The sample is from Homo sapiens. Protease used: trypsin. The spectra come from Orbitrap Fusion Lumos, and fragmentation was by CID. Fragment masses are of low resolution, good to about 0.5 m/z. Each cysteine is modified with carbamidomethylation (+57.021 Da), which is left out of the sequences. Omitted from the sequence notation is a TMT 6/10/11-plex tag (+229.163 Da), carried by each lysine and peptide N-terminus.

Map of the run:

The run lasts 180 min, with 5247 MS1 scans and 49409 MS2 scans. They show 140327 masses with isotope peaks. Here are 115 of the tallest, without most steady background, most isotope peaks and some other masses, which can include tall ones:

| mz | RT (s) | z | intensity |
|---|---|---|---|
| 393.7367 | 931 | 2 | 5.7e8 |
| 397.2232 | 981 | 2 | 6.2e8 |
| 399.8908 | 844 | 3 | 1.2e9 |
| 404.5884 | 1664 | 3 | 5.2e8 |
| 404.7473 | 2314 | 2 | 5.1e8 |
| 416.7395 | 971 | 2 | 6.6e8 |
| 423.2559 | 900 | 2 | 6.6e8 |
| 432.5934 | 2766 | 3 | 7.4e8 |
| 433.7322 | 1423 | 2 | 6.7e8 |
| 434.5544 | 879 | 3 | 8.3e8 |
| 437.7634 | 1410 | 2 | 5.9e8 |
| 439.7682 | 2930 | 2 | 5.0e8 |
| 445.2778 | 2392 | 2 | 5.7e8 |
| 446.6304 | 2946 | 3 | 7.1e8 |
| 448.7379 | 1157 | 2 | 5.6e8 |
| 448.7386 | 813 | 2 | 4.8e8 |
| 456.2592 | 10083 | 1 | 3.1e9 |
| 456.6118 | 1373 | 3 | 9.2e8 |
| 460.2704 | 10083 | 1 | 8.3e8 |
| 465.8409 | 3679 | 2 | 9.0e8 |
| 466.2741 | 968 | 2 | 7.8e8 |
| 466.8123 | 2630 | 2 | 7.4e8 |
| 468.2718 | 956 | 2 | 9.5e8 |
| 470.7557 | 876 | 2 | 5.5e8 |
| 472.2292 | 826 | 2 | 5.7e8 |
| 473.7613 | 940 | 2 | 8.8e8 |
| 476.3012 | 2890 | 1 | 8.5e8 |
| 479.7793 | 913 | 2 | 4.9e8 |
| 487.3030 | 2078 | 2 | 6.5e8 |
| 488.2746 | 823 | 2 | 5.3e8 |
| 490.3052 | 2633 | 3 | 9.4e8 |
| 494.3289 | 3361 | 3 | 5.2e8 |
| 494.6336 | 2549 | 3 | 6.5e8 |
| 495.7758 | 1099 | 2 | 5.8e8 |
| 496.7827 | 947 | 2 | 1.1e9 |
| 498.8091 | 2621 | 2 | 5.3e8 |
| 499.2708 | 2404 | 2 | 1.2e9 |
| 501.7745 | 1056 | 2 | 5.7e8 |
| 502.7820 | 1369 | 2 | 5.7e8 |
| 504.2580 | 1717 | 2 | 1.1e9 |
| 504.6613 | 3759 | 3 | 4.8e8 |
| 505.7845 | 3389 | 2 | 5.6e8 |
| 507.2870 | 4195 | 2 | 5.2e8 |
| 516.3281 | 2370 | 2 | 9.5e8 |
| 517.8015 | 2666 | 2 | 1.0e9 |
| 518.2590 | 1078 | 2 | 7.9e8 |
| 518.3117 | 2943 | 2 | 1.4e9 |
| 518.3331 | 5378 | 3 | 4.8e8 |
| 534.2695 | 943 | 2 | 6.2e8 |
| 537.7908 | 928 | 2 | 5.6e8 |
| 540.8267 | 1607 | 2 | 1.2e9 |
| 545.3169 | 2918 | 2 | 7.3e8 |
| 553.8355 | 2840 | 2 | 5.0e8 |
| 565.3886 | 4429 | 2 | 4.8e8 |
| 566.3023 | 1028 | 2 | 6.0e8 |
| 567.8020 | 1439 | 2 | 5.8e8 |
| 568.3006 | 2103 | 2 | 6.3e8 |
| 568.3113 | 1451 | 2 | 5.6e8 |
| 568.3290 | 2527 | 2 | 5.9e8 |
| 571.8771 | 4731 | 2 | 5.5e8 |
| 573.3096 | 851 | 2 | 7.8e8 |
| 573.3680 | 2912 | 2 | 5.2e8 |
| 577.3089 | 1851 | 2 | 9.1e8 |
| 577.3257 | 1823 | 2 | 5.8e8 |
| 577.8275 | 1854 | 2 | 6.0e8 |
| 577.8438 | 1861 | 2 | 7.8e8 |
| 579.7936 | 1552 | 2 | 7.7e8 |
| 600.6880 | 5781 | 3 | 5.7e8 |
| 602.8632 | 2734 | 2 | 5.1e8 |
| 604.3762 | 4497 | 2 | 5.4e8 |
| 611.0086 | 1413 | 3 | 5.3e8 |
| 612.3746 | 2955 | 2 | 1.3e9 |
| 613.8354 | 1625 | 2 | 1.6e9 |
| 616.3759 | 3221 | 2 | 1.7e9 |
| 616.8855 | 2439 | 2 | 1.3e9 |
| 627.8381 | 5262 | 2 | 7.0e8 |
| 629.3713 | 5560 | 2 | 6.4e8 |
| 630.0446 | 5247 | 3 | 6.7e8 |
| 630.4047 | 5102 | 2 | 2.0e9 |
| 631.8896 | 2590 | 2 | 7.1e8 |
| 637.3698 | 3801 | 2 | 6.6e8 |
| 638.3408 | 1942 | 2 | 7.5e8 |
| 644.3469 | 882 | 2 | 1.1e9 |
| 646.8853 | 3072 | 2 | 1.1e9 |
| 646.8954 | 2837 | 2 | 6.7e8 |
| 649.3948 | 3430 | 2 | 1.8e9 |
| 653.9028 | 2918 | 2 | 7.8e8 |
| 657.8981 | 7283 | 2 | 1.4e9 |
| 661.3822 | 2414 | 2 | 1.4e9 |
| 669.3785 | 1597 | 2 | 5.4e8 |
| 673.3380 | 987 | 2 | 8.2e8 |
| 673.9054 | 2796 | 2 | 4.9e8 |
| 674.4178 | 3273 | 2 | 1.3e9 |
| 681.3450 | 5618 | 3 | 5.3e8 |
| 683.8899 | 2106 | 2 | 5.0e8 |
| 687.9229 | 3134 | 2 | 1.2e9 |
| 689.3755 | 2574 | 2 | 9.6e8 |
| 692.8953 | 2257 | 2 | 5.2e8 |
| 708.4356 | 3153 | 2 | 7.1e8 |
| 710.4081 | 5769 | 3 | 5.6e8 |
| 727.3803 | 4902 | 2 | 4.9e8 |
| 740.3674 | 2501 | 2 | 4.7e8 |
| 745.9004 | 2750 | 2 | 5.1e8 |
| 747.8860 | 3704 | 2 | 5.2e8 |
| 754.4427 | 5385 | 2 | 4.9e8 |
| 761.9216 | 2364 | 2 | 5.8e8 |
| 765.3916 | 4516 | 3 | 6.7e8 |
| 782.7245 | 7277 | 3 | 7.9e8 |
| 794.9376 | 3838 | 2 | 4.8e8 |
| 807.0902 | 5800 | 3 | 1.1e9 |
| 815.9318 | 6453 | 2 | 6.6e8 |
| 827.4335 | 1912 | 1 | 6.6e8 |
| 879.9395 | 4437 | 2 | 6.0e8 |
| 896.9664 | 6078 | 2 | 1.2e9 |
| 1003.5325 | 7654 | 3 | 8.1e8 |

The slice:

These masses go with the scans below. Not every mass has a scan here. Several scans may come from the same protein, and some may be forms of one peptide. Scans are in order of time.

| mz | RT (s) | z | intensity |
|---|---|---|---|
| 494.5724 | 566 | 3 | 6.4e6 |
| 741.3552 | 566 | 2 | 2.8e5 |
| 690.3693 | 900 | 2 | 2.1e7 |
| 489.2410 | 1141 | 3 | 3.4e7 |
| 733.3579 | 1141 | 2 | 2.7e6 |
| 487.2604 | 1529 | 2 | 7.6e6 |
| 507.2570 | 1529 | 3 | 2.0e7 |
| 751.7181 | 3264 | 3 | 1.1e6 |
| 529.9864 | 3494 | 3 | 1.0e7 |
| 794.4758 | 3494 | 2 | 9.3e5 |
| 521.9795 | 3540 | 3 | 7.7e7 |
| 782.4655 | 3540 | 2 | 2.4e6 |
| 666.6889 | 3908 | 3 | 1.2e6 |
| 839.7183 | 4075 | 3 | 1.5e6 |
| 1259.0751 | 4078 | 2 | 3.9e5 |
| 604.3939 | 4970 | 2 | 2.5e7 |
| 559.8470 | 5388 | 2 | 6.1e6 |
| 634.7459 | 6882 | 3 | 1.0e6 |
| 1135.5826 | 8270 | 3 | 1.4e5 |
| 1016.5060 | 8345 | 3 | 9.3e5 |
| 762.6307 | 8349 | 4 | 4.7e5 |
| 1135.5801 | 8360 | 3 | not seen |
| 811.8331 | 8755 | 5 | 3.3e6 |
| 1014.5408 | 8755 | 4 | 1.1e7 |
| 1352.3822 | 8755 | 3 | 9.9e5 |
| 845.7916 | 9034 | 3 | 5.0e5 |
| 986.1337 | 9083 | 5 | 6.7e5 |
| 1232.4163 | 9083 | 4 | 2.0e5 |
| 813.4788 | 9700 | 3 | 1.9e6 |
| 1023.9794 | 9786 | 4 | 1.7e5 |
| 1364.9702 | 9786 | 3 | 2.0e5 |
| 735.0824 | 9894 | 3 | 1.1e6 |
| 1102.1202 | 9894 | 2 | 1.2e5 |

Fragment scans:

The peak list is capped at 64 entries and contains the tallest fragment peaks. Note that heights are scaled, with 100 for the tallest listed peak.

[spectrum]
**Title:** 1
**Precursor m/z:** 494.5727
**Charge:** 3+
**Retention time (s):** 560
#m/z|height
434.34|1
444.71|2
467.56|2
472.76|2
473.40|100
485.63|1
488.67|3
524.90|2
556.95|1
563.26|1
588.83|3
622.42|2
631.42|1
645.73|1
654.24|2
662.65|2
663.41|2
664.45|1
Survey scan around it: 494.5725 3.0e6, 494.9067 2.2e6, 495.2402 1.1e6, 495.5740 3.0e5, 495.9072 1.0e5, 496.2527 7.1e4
Ions assigned: 588.83 -> b7²⁺ | 654.24 -> b8²⁺ | 488.67 -> p-H2O³⁺
Hits:
#1 QREM(ox)EEQMR [0.90]
Protein: Splicing factor, proline- and glutamine-rich (SFPQ, P23246)

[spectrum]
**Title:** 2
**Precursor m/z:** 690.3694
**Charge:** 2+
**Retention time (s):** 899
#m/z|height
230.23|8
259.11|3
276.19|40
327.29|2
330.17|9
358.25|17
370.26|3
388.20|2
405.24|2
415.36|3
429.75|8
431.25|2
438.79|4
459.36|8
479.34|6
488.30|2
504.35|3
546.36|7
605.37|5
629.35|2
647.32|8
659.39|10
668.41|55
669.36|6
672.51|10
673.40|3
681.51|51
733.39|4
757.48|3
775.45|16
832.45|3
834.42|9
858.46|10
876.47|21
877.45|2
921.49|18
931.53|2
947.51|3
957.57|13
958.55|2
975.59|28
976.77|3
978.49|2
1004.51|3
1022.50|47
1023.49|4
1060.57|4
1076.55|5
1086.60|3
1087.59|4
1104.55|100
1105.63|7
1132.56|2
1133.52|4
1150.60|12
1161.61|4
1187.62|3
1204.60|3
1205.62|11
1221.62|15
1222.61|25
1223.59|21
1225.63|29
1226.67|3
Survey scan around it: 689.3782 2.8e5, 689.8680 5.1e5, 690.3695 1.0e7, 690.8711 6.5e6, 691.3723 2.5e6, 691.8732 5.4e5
Ions assigned: 276.19 -> y2 | 405.24 -> y3 | 504.35 -> y4 | 605.37 -> y5 | 733.39 -> y6 | 834.42 -> y7 | 921.49 -> y8 | 1022.50 -> y9 | 358.25 -> b1 | 459.36 -> b2 | 546.36 -> b3 | 647.32 -> b4 | 775.45 -> b5 | 876.47 -> b6 | 975.59 -> b7 | 1104.55 -> b8 | 1205.62 -> b9 | 259.11 -> y2-NH3 | 388.20 -> y3-NH3 | 1004.51 -> y9-H2O | 629.35 -> b4-H2O | 757.48 -> b5-H2O | 858.46 -> b6-H2O | 957.57 -> b7-H2O | 1086.60 -> b8-H2O | 1087.59 -> b8-NH3 | 1187.62 -> b9-H2O | 330.17 -> a1 | 431.25 -> a2 | 947.51 -> a7 | 1076.55 -> a8 | 681.51 -> p-H2O²⁺ | 877.45 -> b6 iso1 | 976.77 -> b7 iso1 | 1023.49 -> y9 iso1 | 1105.63 -> b8 iso1
Hits:
#1 QTSTQTVETR [0.99]
Protein: KN motif and ankyrin repeat domain-containing protein 1 (KANK1, Q14678)

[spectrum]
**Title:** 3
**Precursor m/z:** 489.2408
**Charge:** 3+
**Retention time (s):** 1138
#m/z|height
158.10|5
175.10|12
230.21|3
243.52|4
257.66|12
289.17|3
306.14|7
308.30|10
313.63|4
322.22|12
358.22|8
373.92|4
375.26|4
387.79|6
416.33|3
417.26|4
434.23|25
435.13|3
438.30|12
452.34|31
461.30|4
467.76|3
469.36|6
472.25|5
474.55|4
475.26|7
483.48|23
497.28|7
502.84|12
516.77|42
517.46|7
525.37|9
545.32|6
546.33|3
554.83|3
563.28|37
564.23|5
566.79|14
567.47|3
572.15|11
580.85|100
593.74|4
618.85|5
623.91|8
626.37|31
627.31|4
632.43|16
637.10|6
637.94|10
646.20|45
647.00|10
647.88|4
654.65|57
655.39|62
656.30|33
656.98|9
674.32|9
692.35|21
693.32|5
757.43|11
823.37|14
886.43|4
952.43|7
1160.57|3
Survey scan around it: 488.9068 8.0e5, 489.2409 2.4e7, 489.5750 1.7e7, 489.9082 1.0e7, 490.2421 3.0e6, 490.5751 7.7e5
Ions assigned: 175.10 -> y1 | 306.14 -> y2 | 434.23 -> y3 | 563.28 -> y4 | 692.35 -> y5 | 823.37 -> y6 | 952.43 -> y7 | 554.83 -> y8²⁺ | 358.22 -> b1 | 257.66 -> b2²⁺ | 322.22 -> b3²⁺ | 387.79 -> b4²⁺ | 452.34 -> b5²⁺ | 516.77 -> b6²⁺ | 1160.57 -> b7 | 580.85 -> b7²⁺ | 646.20 -> b8²⁺ | 158.10 -> y1-NH3 | 289.17 -> y2-NH3 | 417.26 -> y3-NH3 | 545.32 -> y4-H2O | 674.32 -> y5-H2O | 467.76 -> y7-H2O²⁺ | 497.28 -> b2-NH3 | 626.37 -> b3-NH3 | 757.43 -> b4-NH3 | 886.43 -> b5-NH3 | 483.48 -> p-H2O³⁺ | 435.13 -> y3 iso1 | 564.23 -> y4 iso1 | 627.31 -> b3-NH3 iso1 | 693.32 -> y5 iso1
Hits:
#1 QREMEEQMR [0.99]
Protein: Splicing factor, proline- and glutamine-rich (SFPQ, P23246)

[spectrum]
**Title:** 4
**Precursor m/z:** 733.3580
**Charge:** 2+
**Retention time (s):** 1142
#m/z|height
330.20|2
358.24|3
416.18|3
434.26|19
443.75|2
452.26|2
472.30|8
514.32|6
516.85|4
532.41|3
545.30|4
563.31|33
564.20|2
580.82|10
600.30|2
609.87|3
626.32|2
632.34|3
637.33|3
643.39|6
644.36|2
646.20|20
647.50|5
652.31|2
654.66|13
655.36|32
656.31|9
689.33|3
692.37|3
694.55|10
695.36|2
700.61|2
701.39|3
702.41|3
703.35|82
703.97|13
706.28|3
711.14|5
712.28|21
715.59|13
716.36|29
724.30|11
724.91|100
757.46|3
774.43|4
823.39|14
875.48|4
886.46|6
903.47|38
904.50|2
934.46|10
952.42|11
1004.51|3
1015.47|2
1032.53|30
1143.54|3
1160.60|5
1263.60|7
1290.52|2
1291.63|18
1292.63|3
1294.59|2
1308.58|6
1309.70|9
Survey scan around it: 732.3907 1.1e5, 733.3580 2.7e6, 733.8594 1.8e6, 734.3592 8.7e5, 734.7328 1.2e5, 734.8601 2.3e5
Same neutral mass as scan 3, in a different charge state and at about the same time. The peaks in common include that scan's b1, b7, b7²⁺, y3, y4, y5, y6 and y7.
Ions assigned: 434.26 -> y3 | 563.31 -> y4 | 692.37 -> y5 | 823.39 -> y6 | 952.42 -> y7 | 358.24 -> b1 | 514.32 -> b2 | 643.39 -> b3 | 774.43 -> b4 | 903.47 -> b5 | 1032.53 -> b6 | 1160.60 -> b7 | 580.82 -> b7²⁺ | 1291.63 -> b8 | 416.18 -> y3-H2O | 545.30 -> y4-H2O | 934.46 -> y7-H2O | 626.32 -> b3-NH3 | 757.46 -> b4-NH3 | 886.46 -> b5-NH3 | 1015.47 -> b6-NH3 | 1143.54 -> b7-NH3 | 330.20 -> a1 | 875.48 -> a5 | 1004.51 -> a6 | 1263.60 -> a8 | 724.30 -> p-H2O²⁺ | 564.20 -> y4 iso1 | 644.36 -> b3 iso1 | 904.50 -> b5 iso1 | 1292.63 -> b8 iso1
Hits:
#1 QREMEEQMR [0.99]
Protein: Splicing factor, proline- and glutamine-rich (SFPQ, P23246)

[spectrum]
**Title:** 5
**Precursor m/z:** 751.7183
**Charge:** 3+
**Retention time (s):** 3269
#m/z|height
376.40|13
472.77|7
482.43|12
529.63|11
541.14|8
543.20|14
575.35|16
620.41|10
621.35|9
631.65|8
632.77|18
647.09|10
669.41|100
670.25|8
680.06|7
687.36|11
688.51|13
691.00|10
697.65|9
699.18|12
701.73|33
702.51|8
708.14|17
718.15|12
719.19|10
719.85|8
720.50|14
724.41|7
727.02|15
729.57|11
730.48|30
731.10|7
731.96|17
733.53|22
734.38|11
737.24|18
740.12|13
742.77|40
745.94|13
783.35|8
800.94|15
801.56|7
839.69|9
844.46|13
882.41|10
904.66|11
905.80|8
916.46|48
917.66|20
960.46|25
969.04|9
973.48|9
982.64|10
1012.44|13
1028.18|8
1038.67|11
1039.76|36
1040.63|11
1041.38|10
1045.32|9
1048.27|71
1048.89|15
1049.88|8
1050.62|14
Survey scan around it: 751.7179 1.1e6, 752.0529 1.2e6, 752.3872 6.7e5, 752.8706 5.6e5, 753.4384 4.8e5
Ions assigned: 482.43 -> y6²⁺ | 669.41 -> y10²⁺ | 727.02 -> y11²⁺ | 904.66 -> y14²⁺ | 969.04 -> y15²⁺ | 575.35 -> b3 | 688.51 -> b4 | 801.56 -> b5 | 916.46 -> b6 | 973.48 -> b7 | 1039.76 -> b15²⁺ | 745.94 -> p-H2O³⁺ | 917.66 -> b6 iso1
Hits:
#1 SEEIIDGTSEMNEGKR [0.99]
Protein: Sp110 nuclear body protein (SP110, Q9HB58)

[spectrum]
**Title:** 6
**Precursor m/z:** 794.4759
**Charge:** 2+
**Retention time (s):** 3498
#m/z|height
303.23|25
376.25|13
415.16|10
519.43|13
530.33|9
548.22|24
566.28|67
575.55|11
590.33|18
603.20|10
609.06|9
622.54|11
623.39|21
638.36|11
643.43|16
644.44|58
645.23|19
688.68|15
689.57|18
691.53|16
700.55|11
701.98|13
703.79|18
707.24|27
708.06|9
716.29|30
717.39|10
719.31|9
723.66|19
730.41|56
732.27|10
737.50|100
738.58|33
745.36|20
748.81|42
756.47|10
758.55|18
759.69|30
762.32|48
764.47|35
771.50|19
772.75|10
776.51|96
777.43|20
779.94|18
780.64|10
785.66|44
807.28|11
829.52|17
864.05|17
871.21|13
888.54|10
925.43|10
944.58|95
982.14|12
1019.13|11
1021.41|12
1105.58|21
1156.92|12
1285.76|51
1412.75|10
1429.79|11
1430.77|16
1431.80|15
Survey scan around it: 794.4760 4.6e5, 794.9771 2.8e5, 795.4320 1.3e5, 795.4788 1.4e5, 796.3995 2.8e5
Ions assigned: 303.23 -> y2 | 644.44 -> y5 | 888.54 -> y7 | 623.39 -> y8²⁺ | 700.55 -> b2 | 829.52 -> b3 | 944.58 -> b4 | 1156.92 -> b6 | 1285.76 -> b7 | 643.43 -> b7²⁺ | 785.66 -> p-H2O²⁺
Hits:
#1 LKEDVLEQR [0.99]
Protein: U3 small nucleolar RNA-interacting protein 2 (RRP9, O43818)

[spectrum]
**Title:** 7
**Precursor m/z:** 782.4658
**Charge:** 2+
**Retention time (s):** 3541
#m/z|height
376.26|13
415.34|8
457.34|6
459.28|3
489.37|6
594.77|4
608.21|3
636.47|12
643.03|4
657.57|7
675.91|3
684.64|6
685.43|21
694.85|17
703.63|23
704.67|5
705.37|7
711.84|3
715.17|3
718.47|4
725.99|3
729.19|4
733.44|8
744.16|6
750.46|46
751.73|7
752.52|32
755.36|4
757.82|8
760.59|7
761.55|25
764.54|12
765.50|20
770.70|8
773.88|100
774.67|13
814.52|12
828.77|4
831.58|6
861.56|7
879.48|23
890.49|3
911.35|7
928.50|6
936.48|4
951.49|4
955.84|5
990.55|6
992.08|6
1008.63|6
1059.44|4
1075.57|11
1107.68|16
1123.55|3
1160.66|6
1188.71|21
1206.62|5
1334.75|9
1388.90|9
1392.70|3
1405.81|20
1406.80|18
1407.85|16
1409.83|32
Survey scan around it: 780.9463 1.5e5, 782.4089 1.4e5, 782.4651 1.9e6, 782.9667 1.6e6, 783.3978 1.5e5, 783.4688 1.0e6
Ions assigned: 376.26 -> y1 | 489.37 -> y2 | 636.47 -> y3 | 750.46 -> y4 | 879.48 -> y5 | 1008.63 -> y6 | 1107.68 -> y7 | 457.34 -> b2 | 685.43 -> b4 | 814.52 -> b5 | 928.50 -> b6 | 1075.57 -> b7 | 1188.71 -> b8 | 733.44 -> y4-NH3 | 861.56 -> y5-H2O | 990.55 -> y6-H2O | 1160.66 -> a8 | 773.88 -> p-H2O²⁺
Hits:
#1 ARVEENFLK [0.99]
Protein: PAT complex subunit CCDC47 (CCDC47, Q96A33)

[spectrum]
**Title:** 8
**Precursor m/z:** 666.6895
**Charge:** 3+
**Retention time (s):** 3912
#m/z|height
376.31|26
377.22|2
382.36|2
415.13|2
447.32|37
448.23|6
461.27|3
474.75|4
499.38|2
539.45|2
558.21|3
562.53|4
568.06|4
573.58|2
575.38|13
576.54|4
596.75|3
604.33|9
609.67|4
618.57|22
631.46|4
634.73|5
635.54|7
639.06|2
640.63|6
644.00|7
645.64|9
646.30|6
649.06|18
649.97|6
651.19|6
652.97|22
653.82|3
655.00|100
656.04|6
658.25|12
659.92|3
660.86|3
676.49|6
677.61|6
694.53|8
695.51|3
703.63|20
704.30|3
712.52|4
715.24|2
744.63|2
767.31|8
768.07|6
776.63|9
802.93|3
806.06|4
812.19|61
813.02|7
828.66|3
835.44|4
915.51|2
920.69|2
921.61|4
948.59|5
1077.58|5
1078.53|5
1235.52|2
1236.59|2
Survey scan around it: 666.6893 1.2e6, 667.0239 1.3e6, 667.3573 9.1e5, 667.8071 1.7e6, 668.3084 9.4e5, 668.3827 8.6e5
Ions assigned: 376.31 -> y1 | 447.32 -> y2 | 575.38 -> y3 | 676.49 -> y4 | 921.61 -> y7 | 461.27 -> y7²⁺ | 806.06 -> y13²⁺ | 835.44 -> b6 | 948.59 -> b7 | 474.75 -> b7²⁺ | 1077.58 -> b8 | 1235.52 -> b10 | 618.57 -> b10²⁺ | 776.63 -> b13²⁺ | 812.19 -> b14²⁺ | 652.97 -> b11-H2O²⁺ | 703.63 -> b12-H2O²⁺ | 377.22 -> y1 iso1 | 448.23 -> y2 iso1 | 576.54 -> y3 iso1 | 1236.59 -> b10 iso1
Hits:
#1 SASSSWLEGTSTQAK [0.99]
Protein: Protein phosphatase 1 regulatory subunit 12C (PPP1R12C, Q9BZL4)

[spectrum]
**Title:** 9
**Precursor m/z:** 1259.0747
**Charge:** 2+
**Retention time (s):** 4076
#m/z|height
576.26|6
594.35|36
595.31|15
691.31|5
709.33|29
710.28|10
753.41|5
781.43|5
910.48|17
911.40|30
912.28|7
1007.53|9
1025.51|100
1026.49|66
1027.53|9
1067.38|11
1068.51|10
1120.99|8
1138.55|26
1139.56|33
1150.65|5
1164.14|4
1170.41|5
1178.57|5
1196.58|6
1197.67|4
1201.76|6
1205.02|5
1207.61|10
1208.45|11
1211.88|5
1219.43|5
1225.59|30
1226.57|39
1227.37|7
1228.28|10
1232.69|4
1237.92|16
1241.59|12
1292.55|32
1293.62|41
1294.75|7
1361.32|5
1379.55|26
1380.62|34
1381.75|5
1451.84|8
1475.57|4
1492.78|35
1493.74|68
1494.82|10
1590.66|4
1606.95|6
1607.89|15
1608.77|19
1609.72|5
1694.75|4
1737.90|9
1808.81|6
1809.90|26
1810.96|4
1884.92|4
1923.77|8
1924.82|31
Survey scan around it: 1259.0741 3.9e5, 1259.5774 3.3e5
Ions assigned: 594.35 -> y6 | 709.33 -> y7 | 911.40 -> y9 | 1067.38 -> y11 | 1292.55 -> y13 | 1379.55 -> y14 | 1492.78 -> y15 | 1607.89 -> y16 | 781.43 -> b5 | 910.48 -> b6 | 1025.51 -> b7 | 1138.55 -> b8 | 1225.59 -> b9 | 1606.95 -> b13 | 1808.81 -> b15 | 1923.77 -> b16 | 576.26 -> y6-H2O | 691.31 -> y7-H2O | 1178.57 -> y12-NH3 | 1590.66 -> y16-NH3 | 1007.53 -> b7-H2O | 1207.61 -> b9-H2O | 753.41 -> a5 | 595.31 -> y6 iso1 | 710.28 -> y7 iso1 | 912.28 -> y9 iso1 | 1026.49 -> b7 iso1
Hits:
#1 DTTSFEDISPQGVSDDSSTGSR [0.90]
Protein: Girdin (CCDC88A, Q3V6T2)

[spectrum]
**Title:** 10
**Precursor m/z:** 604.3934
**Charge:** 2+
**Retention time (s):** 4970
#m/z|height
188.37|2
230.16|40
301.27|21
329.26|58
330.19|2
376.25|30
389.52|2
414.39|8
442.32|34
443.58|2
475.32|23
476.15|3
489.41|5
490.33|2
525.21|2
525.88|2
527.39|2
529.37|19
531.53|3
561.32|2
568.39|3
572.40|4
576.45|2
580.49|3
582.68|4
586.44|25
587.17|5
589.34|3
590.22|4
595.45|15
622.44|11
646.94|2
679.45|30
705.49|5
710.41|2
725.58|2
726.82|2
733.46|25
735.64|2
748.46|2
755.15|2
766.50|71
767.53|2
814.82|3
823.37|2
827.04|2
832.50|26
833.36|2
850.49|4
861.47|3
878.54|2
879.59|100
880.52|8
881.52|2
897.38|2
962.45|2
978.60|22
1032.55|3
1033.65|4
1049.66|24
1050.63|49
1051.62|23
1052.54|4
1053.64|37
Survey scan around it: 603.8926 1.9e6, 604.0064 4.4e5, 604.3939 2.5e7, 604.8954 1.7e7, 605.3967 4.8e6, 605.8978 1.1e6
Ions assigned: 376.25 -> y1 | 475.32 -> y2 | 622.44 -> y3 | 679.45 -> y4 | 766.50 -> y5 | 879.59 -> y6 | 329.26 -> b1 | 442.32 -> b2 | 529.37 -> b3 | 586.44 -> b4 | 733.46 -> b5 | 832.50 -> b6 | 748.46 -> y5-H2O | 861.47 -> y6-H2O | 568.39 -> b4-H2O | 301.27 -> a1 | 414.39 -> a2 | 705.49 -> a5 | 595.45 -> p-H2O²⁺ | 476.15 -> y2 iso1 | 767.53 -> y5 iso1 | 833.36 -> b6 iso1 | 880.52 -> y6 iso1
Hits:
#1 VISGFVK [0.99]
Protein: Nucleolar complex protein 3 homolog (NOC3L, Q8WTT2)

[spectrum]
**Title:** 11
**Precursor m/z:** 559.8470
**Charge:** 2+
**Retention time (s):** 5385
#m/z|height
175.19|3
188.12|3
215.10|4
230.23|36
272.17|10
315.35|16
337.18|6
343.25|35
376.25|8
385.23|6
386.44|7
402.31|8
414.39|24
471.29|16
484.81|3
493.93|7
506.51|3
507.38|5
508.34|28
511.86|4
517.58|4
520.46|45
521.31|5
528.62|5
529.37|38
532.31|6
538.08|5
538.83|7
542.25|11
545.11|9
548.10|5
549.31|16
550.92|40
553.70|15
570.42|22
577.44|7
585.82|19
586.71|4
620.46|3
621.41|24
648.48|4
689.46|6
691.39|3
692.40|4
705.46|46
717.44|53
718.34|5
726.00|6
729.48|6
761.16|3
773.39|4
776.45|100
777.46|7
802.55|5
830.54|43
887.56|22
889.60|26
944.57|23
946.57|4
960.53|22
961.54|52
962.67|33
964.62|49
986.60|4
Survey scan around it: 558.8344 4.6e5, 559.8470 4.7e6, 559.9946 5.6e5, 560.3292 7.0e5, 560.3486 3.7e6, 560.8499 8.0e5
Ions assigned: 175.19 -> y1 | 402.31 -> y4 | 549.31 -> y5 | 648.48 -> y6 | 705.46 -> y7 | 776.45 -> y8 | 343.25 -> b1 | 414.39 -> b2 | 471.29 -> b3 | 570.42 -> b4 | 717.44 -> b5 | 830.54 -> b6 | 887.56 -> b7 | 944.57 -> b8 | 215.10 -> y2-NH3 | 272.17 -> y3-NH3 | 385.23 -> y4-NH3 | 532.31 -> y5-NH3 | 315.35 -> a1 | 386.44 -> a2 | 689.46 -> a5 | 802.55 -> a6 | 550.92 -> p-H2O²⁺ | 718.34 -> b5 iso1 | 777.46 -> y8 iso1
Hits:
#1 LAGVFLGGR [0.99]
Protein: Testis-expressed protein 30 (TEX30, Q5JUR7)

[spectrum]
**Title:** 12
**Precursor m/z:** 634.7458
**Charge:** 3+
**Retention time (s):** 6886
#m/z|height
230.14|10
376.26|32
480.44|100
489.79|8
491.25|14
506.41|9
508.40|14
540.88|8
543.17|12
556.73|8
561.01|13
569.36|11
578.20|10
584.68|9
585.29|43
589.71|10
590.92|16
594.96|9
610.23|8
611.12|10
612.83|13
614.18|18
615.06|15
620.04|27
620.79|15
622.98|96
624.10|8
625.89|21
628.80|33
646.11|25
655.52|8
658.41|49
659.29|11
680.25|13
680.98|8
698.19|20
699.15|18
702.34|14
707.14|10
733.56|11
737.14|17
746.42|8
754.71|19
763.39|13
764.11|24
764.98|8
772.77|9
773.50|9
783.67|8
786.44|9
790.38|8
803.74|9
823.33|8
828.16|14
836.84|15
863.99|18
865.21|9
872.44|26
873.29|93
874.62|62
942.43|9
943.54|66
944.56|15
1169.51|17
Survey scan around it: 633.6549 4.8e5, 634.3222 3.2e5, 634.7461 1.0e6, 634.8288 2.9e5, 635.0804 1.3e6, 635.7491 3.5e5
Ions assigned: 376.26 -> y1 | 733.56 -> y2 | 480.44 -> y4²⁺ | 622.98 -> y7²⁺ | 737.14 -> y9²⁺ | 786.44 -> y10²⁺ | 543.17 -> b3 | 658.41 -> b4 | 943.54 -> b7 | 1169.51 -> b9 | 585.29 -> b9²⁺ | 764.11 -> b10²⁺ | 628.80 -> p-H2O³⁺ | 659.29 -> b4 iso1 | 944.56 -> b7 iso1
Hits:
#1 TVIDGLDLLKK [0.99]
Protein: Nonsense-mediated mRNA decay factor SMG5 (SMG5, Q9UPR3)

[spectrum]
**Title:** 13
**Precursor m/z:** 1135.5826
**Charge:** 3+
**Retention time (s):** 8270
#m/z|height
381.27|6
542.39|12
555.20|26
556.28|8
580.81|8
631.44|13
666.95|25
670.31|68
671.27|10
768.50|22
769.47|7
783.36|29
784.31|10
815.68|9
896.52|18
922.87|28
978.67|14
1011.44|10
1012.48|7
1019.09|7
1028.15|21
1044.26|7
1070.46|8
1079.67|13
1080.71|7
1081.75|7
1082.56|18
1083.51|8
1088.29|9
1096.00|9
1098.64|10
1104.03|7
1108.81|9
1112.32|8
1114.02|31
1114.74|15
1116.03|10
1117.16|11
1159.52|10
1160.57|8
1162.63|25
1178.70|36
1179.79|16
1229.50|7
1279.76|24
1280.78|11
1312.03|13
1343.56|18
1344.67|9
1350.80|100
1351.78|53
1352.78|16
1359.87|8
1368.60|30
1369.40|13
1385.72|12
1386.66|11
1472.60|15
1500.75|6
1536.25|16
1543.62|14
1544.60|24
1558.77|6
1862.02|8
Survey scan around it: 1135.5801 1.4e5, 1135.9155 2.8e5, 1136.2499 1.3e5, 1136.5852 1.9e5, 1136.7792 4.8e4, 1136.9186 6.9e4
Ions assigned: 555.20 -> y4 | 670.31 -> y5 | 783.36 -> y6 | 896.52 -> y7 | 1011.44 -> y8 | 1082.56 -> y9 | 1229.50 -> y10 | 1343.56 -> y11 | 1472.60 -> y12 | 1543.62 -> y13 | 1028.15 -> y18²⁺ | 1114.02 -> y20²⁺ | 542.39 -> b4 | 768.50 -> b6 | 978.67 -> b8 | 1079.67 -> b9 | 1178.70 -> b10 | 1279.76 -> b11 | 1350.80 -> b12 | 1862.02 -> b17 | 1312.03 -> b24²⁺ | 1368.60 -> b25²⁺ | 1536.25 -> b28²⁺ | 1019.09 -> y18-H2O²⁺ | 815.68 -> b15-H2O²⁺ | 556.28 -> y4 iso1 | 671.27 -> y5 iso1 | 769.47 -> b6 iso1 | 784.31 -> y6 iso1 | 1012.48 -> y8 iso1 | 1080.71 -> b9 iso1 | 1083.51 -> y9 iso1 | 1179.79 -> b10 iso1 | 1280.78 -> b11 iso1 | 1344.67 -> y11 iso1 | 1351.78 -> b12 iso1
Hits:
#1 IAGAPEPLTVTAPSLTIAENM(ox)ADLIDGYCR [0.99]
Protein: Focal adhesion kinase 1 (PTK2, Q05397)

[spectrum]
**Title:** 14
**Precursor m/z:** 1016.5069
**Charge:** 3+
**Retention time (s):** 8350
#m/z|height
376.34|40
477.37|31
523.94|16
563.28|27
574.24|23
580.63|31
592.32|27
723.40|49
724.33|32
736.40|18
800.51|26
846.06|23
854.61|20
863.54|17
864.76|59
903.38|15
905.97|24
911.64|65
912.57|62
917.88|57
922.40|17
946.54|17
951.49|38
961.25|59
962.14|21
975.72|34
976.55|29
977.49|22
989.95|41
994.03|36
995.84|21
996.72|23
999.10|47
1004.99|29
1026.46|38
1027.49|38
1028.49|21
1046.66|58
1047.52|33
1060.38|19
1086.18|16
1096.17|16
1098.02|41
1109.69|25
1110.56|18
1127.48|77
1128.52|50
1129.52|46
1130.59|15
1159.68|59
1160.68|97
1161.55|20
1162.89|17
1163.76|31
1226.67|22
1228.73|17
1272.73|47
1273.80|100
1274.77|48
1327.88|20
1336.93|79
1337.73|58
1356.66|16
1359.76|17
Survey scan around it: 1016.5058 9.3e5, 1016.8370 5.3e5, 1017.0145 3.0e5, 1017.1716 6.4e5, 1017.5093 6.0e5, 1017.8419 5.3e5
Ions assigned: 376.34 -> y1 | 477.37 -> y2 | 592.32 -> y3 | 723.40 -> y4 | 1026.46 -> y7 | 1127.48 -> y8 | 1226.67 -> y9 | 563.28 -> b3 | 1046.66 -> b8 | 523.94 -> b8²⁺ | 1159.68 -> b9 | 1272.73 -> b10 | 1359.76 -> b11 | 911.64 -> b15²⁺ | 961.25 -> b16²⁺ | 1098.02 -> b19²⁺ | 1228.73 -> b21²⁺ | 1336.93 -> b23²⁺ | 1047.52 -> b8 iso1 | 1128.52 -> y8 iso1
Hits:
#1 YGLPDSLAILSEM(ox)GEVTDGMMDTK [0.99]
Protein: PAT complex subunit CCDC47 (CCDC47, Q96A33)

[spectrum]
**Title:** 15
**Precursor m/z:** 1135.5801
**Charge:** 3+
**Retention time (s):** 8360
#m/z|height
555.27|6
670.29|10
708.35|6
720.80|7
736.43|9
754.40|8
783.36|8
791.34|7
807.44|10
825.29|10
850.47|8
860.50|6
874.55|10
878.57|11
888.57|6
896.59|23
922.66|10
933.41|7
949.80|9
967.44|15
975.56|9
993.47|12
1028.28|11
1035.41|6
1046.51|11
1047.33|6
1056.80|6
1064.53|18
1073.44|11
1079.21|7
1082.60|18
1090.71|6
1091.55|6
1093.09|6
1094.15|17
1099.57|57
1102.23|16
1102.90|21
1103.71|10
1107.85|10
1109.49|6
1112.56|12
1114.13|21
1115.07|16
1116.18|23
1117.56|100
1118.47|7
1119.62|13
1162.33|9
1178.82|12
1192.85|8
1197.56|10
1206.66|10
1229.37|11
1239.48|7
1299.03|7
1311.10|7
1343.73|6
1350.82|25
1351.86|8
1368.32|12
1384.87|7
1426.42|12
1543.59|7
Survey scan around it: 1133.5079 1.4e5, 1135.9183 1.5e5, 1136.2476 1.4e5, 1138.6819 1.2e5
The same precursor as scan 13, but 2 min later. The peaks in common include scan 13's y4, y5, y6, y7, y9, y11, y18²⁺ and y20²⁺.
Ions assigned: 555.27 -> y4 | 670.29 -> y5 | 783.36 -> y6 | 896.59 -> y7 | 1082.60 -> y9 | 1343.73 -> y11 | 1028.28 -> y18²⁺ | 1114.13 -> y20²⁺ | 1178.82 -> b10 | 1350.82 -> b12 | 967.44 -> b18²⁺ | 1162.33 -> b21²⁺ | 1368.32 -> b25²⁺ | 878.57 -> y7-H2O | 993.47 -> y8-H2O | 1064.53 -> y9-H2O | 922.66 -> b17-H2O²⁺ | 1351.86 -> b12 iso1
Hits:
#1 IAGAPEPLTVTAPSLTIAENM(ox)ADLIDGYCR [0.90]
Protein: Focal adhesion kinase 1 (PTK2, Q05397)

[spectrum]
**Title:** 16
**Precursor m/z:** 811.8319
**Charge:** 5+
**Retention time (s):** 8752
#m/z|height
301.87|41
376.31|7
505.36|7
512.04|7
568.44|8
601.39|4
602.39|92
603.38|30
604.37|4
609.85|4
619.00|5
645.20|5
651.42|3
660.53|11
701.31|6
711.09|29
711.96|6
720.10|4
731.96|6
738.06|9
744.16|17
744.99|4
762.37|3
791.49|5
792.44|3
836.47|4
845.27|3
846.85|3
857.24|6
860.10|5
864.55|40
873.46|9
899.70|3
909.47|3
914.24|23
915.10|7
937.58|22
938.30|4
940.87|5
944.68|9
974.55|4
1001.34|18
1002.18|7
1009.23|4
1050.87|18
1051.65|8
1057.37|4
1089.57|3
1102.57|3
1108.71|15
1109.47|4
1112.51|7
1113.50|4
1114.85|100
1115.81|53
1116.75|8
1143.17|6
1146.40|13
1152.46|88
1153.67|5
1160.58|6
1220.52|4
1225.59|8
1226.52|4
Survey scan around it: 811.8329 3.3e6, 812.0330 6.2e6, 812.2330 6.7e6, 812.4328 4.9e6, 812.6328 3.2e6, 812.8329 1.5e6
Ions assigned: 376.31 -> y1 | 505.36 -> y2 | 602.39 -> y3 | 301.87 -> y3²⁺ | 914.24 -> y14²⁺ | 873.46 -> y21³⁺ | 762.37 -> b5 | 909.47 -> b6 | 568.44 -> b8²⁺ | 944.68 -> b15²⁺ | 1001.34 -> b16²⁺ | 1050.87 -> b17²⁺ | 1114.85 -> b18²⁺ | 603.38 -> y3 iso1
Hits:
#1 CSEGVFLLTTTPRPVIVEPLEQLDDEDGLPEK [0.90]
Protein: Splicing factor, proline- and glutamine-rich (SFPQ, P23246)

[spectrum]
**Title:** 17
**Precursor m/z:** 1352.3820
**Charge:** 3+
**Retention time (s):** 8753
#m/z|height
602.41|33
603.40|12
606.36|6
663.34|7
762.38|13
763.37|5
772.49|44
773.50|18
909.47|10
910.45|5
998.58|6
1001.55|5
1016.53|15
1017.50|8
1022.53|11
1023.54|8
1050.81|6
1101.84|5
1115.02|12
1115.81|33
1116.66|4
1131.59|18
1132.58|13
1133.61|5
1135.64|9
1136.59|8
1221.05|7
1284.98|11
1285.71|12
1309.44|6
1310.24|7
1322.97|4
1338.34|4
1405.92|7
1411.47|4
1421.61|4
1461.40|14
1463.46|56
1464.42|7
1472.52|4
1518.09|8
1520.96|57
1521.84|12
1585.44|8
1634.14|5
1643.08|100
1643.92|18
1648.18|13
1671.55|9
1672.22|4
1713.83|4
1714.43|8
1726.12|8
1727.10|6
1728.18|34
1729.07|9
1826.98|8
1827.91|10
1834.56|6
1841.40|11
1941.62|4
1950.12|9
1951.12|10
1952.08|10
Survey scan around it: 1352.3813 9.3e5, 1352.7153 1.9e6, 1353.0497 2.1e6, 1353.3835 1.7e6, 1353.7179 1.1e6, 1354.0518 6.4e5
Same neutral mass as scan 16, in a different charge state and at about the same time. Shared peaks include that scan's b5, b6, b16²⁺, b17²⁺, b18²⁺ and y3.
Ions assigned: 602.41 -> y3 | 772.49 -> y5 | 1016.53 -> y7 | 1131.59 -> y8 | 1826.98 -> y14 | 1309.44 -> y21²⁺ | 606.36 -> b3 | 663.34 -> b4 | 762.38 -> b5 | 909.47 -> b6 | 1022.53 -> b7 | 1135.64 -> b8 | 1001.55 -> b16²⁺ | 1050.81 -> b17²⁺ | 1115.02 -> b18²⁺ | 1284.98 -> b21²⁺ | 998.58 -> y7-H2O | 603.40 -> y3 iso1 | 763.37 -> b5 iso1 | 773.50 -> y5 iso1 | 910.45 -> b6 iso1 | 1017.50 -> y7 iso1 | 1023.54 -> b7 iso1 | 1132.58 -> y8 iso1 | 1136.59 -> b8 iso1 | 1827.91 -> y14 iso1
Hits:
#1 CSEGVFLLTTTPRPVIVEPLEQLDDEDGLPEK [0.99]
Protein: Splicing factor, proline- and glutamine-rich (SFPQ, P23246)

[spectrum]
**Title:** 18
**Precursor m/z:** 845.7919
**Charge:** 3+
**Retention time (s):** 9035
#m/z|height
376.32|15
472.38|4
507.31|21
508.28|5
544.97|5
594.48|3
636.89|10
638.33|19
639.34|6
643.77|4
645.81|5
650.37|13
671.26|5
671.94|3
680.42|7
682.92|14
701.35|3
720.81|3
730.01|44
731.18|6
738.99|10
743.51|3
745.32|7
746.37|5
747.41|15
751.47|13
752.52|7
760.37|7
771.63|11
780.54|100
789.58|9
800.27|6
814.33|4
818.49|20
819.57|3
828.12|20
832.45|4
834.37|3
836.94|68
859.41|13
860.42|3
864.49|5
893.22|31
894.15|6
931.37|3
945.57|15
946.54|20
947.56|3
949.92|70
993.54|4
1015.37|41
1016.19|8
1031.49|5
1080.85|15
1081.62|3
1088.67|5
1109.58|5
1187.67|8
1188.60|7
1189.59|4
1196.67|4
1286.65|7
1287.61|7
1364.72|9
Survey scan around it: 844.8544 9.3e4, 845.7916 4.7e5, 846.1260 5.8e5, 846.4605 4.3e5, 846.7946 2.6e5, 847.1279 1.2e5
Ions assigned: 376.32 -> y1 | 507.31 -> y2 | 638.33 -> y3 | 751.47 -> y4 | 864.49 -> y5 | 993.54 -> y6 | 472.38 -> b2 | 1088.67 -> b8 | 1187.67 -> b9 | 594.48 -> b9²⁺ | 1286.65 -> b10 | 893.22 -> b14²⁺ | 949.92 -> b15²⁺ | 1015.37 -> b16²⁺ | 1080.85 -> b17²⁺ | 946.54 -> y14-H2O²⁺ | 508.28 -> y2 iso1 | 639.34 -> y3 iso1 | 752.52 -> y4 iso1 | 1188.60 -> b9 iso1 | 1287.61 -> b10 iso1
Hits:
#1 LEPGEDFAVVQQEIIMMK [0.90]
Protein: Mitogen-activated protein kinase kinase kinase kinase 3 (MAP4K3, Q8IVH8)

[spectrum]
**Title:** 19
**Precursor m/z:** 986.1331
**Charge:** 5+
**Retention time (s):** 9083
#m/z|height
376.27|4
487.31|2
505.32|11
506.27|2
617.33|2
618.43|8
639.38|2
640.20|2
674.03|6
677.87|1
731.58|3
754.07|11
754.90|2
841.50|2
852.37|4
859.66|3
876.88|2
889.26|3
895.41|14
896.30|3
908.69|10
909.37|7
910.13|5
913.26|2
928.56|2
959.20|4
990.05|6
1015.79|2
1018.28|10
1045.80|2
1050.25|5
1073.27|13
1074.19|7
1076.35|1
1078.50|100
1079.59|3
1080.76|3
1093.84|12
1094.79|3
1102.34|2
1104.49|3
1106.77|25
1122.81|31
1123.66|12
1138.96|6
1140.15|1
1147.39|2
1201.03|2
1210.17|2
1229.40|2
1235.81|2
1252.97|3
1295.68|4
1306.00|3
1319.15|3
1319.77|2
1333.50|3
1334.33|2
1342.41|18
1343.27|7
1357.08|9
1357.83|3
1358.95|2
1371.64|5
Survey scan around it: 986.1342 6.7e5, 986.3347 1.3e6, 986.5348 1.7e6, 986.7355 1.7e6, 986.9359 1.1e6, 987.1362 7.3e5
Ions assigned: 376.27 -> y1 | 505.32 -> y2 | 618.43 -> y3 | 731.58 -> y4 | 859.66 -> y5 | 1093.84 -> y15²⁺ | 1342.41 -> y20²⁺ | 895.41 -> y20³⁺ | 674.03 -> b11²⁺ | 754.07 -> b12²⁺ | 959.20 -> b16²⁺ | 1073.27 -> b18²⁺ | 1122.81 -> b19²⁺ | 1357.08 -> b34³⁺ | 506.27 -> y2 iso1
Hits:
#1 GPDGELHANLLCPVDVLDVPEGTLPDKQSTEQAIQLLEK [0.98]
Protein: Iduronate 2-sulfatase (IDS, P22304)

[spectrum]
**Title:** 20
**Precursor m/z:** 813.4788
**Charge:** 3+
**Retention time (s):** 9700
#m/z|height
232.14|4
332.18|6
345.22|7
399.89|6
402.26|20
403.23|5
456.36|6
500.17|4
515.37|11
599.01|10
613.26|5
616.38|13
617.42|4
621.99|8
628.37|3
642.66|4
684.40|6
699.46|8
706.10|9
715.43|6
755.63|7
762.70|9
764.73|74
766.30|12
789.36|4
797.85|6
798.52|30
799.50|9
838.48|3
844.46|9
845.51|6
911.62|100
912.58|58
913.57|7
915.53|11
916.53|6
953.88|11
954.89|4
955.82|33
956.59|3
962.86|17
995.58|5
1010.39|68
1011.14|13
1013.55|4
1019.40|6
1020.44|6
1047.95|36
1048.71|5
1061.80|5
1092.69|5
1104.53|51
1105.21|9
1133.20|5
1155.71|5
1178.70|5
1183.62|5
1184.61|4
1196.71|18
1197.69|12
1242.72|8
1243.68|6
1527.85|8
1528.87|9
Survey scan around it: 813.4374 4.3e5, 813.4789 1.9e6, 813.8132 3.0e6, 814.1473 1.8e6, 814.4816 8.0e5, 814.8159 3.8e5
Ions assigned: 232.14 -> y2 | 345.22 -> y3 | 402.26 -> y4 | 515.37 -> y5 | 616.38 -> y6 | 715.43 -> y7 | 844.46 -> y8 | 915.53 -> y9 | 1196.71 -> y12 | 599.01 -> y12²⁺ | 642.66 -> y13²⁺ | 1527.85 -> y15 | 764.73 -> y15²⁺ | 628.37 -> b4 | 699.46 -> b5 | 798.52 -> b6 | 911.62 -> b7 | 1155.71 -> b9 | 1242.72 -> b10 | 621.99 -> b10²⁺ | 706.10 -> b12²⁺ | 762.70 -> b13²⁺ | 962.86 -> b17²⁺ | 1047.95 -> b19²⁺ | 1104.53 -> b20²⁺ | 1178.70 -> y12-H2O | 1010.39 -> b18-H2O²⁺ | 403.23 -> y4 iso1 | 617.42 -> y6 iso1 | 799.50 -> b6 iso1 | 845.51 -> y8 iso1 | 912.58 -> b7 iso1 | 916.53 -> y9 iso1 | 1197.69 -> y12 iso1 | 1243.68 -> b10 iso1 | 1528.87 -> y15 iso1
Hits:
#1 VLGEAVLPFSPALAEVTLGIGR [0.99]
Protein: Cell cycle checkpoint control protein RAD9A (RAD9A, Q99638)

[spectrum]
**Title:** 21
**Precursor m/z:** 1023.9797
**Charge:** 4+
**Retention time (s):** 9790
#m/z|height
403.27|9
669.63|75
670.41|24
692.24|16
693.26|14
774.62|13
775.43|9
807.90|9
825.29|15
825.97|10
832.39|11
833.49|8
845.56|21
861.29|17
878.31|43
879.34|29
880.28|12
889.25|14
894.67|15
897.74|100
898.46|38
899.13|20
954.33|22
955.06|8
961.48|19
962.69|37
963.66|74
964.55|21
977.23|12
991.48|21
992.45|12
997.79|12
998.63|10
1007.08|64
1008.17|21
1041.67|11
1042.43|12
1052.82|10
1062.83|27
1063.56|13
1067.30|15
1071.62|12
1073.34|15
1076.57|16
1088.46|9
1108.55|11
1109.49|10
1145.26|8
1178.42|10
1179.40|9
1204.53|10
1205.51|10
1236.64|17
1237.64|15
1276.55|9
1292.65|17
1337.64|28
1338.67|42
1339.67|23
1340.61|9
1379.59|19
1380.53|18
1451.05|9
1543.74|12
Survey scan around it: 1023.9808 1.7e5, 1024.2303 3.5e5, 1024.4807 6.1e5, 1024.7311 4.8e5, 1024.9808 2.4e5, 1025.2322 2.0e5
Ions assigned: 403.27 -> y4 | 692.24 -> y6 | 878.31 -> y8 | 991.48 -> y9 | 1292.65 -> y11 | 1379.59 -> y12 | 832.39 -> b5 | 961.48 -> b6 | 1108.55 -> b7 | 1236.64 -> b8 | 1337.64 -> b9 | 669.63 -> b9²⁺ | 861.29 -> y8-NH3 | 879.34 -> y8 iso1 | 992.45 -> y9 iso1 | 1237.64 -> b8 iso1 | 1380.53 -> y12 iso1
Hits:
#1 TVCLEEFQTPITYLSEPVDVYSDWIDACEAANQ [0.90]
Protein: Transcription elongation factor 1 homolog (ELOF1, P60002)

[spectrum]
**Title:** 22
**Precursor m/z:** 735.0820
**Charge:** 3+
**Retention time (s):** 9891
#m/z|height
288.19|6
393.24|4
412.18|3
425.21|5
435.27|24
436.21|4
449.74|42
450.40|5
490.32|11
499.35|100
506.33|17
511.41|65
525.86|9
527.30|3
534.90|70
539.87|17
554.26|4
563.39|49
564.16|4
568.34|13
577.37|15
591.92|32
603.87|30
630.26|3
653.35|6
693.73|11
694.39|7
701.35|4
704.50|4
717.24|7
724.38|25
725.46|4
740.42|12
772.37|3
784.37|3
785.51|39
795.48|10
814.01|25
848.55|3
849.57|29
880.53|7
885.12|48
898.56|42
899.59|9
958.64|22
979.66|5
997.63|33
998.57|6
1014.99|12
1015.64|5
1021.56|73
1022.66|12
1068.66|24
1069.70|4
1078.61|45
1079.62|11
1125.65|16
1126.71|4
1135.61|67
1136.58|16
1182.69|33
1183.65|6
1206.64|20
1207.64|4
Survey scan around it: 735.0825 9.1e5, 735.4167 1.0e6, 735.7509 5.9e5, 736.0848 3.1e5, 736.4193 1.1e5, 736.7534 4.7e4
Ions assigned: 288.19 -> y2 | 435.27 -> y3 | 506.33 -> y4 | 577.37 -> y5 | 724.38 -> y6 | 795.48 -> y7 | 1021.56 -> y9 | 511.41 -> y9²⁺ | 1078.61 -> y10 | 539.87 -> y10²⁺ | 1135.61 -> y11 | 568.34 -> y11²⁺ | 1206.64 -> y12 | 603.87 -> y12²⁺ | 653.35 -> y13²⁺ | 527.30 -> b3 | 785.51 -> b5 | 898.56 -> b6 | 997.63 -> b7 | 1068.66 -> b8 | 534.90 -> b8²⁺ | 1125.65 -> b9 | 563.39 -> b9²⁺ | 1182.69 -> b10 | 591.92 -> b10²⁺ | 740.42 -> b13²⁺ | 814.01 -> b14²⁺ | 849.57 -> b15²⁺ | 885.12 -> b16²⁺ | 958.64 -> b17²⁺ | 1014.99 -> b18²⁺ | 880.53 -> b6-H2O | 979.66 -> b7-H2O | 499.35 -> a3 | 436.21 -> y3 iso1 | 725.46 -> y6 iso1 | 899.59 -> b6 iso1 | 998.57 -> b7 iso1 | 1022.66 -> y9 iso1 | 1069.70 -> b8 iso1 | 1079.62 -> y10 iso1 | 1126.71 -> b9 iso1 | 1136.58 -> y11 iso1 | 1183.65 -> b10 iso1 | 1207.64 -> y12 iso1
Hits:
#1 LALEELVAGGPEAFAAFLR [0.99]
Protein: Protein FAM83D (FAM83D, Q9H4H8)

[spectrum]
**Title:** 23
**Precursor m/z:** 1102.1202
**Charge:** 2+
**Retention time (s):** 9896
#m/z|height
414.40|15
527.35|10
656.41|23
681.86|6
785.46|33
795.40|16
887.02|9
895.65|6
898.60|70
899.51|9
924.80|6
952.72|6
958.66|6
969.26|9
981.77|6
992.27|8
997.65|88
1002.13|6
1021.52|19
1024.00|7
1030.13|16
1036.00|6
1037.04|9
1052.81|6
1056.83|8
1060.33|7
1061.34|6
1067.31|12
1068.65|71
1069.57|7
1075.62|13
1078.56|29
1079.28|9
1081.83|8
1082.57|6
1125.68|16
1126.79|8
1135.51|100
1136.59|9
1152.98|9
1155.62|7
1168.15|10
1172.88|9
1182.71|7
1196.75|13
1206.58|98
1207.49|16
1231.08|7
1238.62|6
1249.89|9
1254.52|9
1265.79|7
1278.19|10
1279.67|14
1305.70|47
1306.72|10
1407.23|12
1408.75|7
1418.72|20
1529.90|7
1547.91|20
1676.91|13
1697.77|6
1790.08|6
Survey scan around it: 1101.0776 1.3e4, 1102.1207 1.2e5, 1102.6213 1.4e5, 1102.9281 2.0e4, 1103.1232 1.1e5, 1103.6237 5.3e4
Same neutral mass as scan 22, in a different charge state and at about the same time. Recurring here: that scan's b8, b9, b10, y7, y9, y10, y11 and y12.
Ions assigned: 795.40 -> y7 | 1021.52 -> y9 | 1078.56 -> y10 | 1135.51 -> y11 | 1206.58 -> y12 | 1305.70 -> y13 | 1418.72 -> y14 | 1547.91 -> y15 | 1676.91 -> y16 | 1790.08 -> y17 | 895.65 -> y17²⁺ | 414.40 -> b2 | 527.35 -> b3 | 656.41 -> b4 | 785.46 -> b5 | 898.60 -> b6 | 997.65 -> b7 | 1068.65 -> b8 | 1125.68 -> b9 | 1182.71 -> b10 | 1279.67 -> b11 | 1408.75 -> b12 | 1529.90 -> y15-H2O | 899.51 -> b6 iso1 | 1069.57 -> b8 iso1 | 1126.79 -> b9 iso1 | 1136.59 -> y11 iso1 | 1207.49 -> y12 iso1 | 1306.72 -> y13 iso1
Hits:
#1 LALEELVAGGPEAFAAFLR [0.99]
Protein: Protein FAM83D (FAM83D, Q9H4H8)

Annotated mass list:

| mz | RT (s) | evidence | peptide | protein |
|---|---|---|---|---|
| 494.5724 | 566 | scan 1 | QREM(ox)EEQMR | SFPQ |
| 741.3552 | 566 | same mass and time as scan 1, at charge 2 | QREM(ox)EEQMR | SFPQ |
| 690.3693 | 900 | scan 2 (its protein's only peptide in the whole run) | QTSTQTVETR | KANK1 (rests on one peptide) |
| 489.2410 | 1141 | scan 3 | QREMEEQMR | SFPQ |
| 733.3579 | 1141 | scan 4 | QREMEEQMR | SFPQ |
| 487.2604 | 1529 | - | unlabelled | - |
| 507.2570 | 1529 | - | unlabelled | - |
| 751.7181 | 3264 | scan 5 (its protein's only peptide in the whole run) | SEEIIDGTSEMNEGKR | SP110 (rests on one peptide) |
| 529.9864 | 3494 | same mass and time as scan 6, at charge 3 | LKEDVLEQR | RRP9 |
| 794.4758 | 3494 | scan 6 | LKEDVLEQR | RRP9 |
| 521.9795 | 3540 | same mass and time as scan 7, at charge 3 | ARVEENFLK | CCDC47 |
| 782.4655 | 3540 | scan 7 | ARVEENFLK | CCDC47 |
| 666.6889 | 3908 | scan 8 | SASSSWLEGTSTQAK | PPP1R12C |
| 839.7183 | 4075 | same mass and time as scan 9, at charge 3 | DTTSFEDISPQGVSDDSSTGSR | CCDC88A |
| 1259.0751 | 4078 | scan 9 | DTTSFEDISPQGVSDDSSTGSR | CCDC88A |
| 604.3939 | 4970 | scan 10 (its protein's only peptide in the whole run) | VISGFVK | NOC3L (rests on one peptide) |
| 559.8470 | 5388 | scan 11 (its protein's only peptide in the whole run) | LAGVFLGGR | TEX30 (rests on one peptide) |
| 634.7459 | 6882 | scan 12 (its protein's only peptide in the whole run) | TVIDGLDLLKK | SMG5 (rests on one peptide) |
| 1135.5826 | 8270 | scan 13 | IAGAPEPLTVTAPSLTIAENM(ox)ADLIDGYCR | PTK2 |
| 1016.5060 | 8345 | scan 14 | YGLPDSLAILSEM(ox)GEVTDGMMDTK | CCDC47 |
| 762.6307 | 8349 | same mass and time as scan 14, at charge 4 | YGLPDSLAILSEM(ox)GEVTDGMMDTK | CCDC47 |
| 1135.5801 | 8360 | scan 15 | IAGAPEPLTVTAPSLTIAENM(ox)ADLIDGYCR | PTK2 |
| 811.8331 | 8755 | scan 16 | CSEGVFLLTTTPRPVIVEPLEQLDDEDGLPEK | SFPQ |
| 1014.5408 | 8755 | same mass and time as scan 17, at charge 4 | CSEGVFLLTTTPRPVIVEPLEQLDDEDGLPEK | SFPQ |
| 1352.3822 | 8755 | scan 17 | CSEGVFLLTTTPRPVIVEPLEQLDDEDGLPEK | SFPQ |
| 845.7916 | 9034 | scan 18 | LEPGEDFAVVQQEIIMMK | MAP4K3 |
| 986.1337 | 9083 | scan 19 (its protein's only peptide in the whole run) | GPDGELHANLLCPVDVLDVPEGTLPDKQSTEQAIQLLEK | IDS (rests on one peptide) |
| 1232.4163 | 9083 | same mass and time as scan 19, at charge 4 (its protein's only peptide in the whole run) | GPDGELHANLLCPVDVLDVPEGTLPDKQSTEQAIQLLEK | IDS (rests on one peptide) |
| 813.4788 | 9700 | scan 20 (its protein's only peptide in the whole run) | VLGEAVLPFSPALAEVTLGIGR | RAD9A (rests on one peptide) |
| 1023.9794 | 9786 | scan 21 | TVCLEEFQTPITYLSEPVDVYSDWIDACEAANQ | ELOF1 |
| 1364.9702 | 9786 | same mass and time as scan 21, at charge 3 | TVCLEEFQTPITYLSEPVDVYSDWIDACEAANQ | ELOF1 |
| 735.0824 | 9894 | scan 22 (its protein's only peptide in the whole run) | LALEELVAGGPEAFAAFLR | FAM83D (rests on one peptide) |
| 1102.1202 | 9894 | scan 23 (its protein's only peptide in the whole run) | LALEELVAGGPEAFAAFLR | FAM83D (rests on one peptide) |

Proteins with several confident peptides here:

- Scans 1, 3, 4, 16 and 17: 2 peptides of Splicing factor, proline- and glutamine-rich (SFPQ, P23246). These scans cover residues 431-462 and 582-590 of its 707 residues.
- Scans 7 and 14: 2 peptides of PAT complex subunit CCDC47 (CCDC47, Q96A33). These scans cover residues 293-316 and 411-419 of its 483 residues.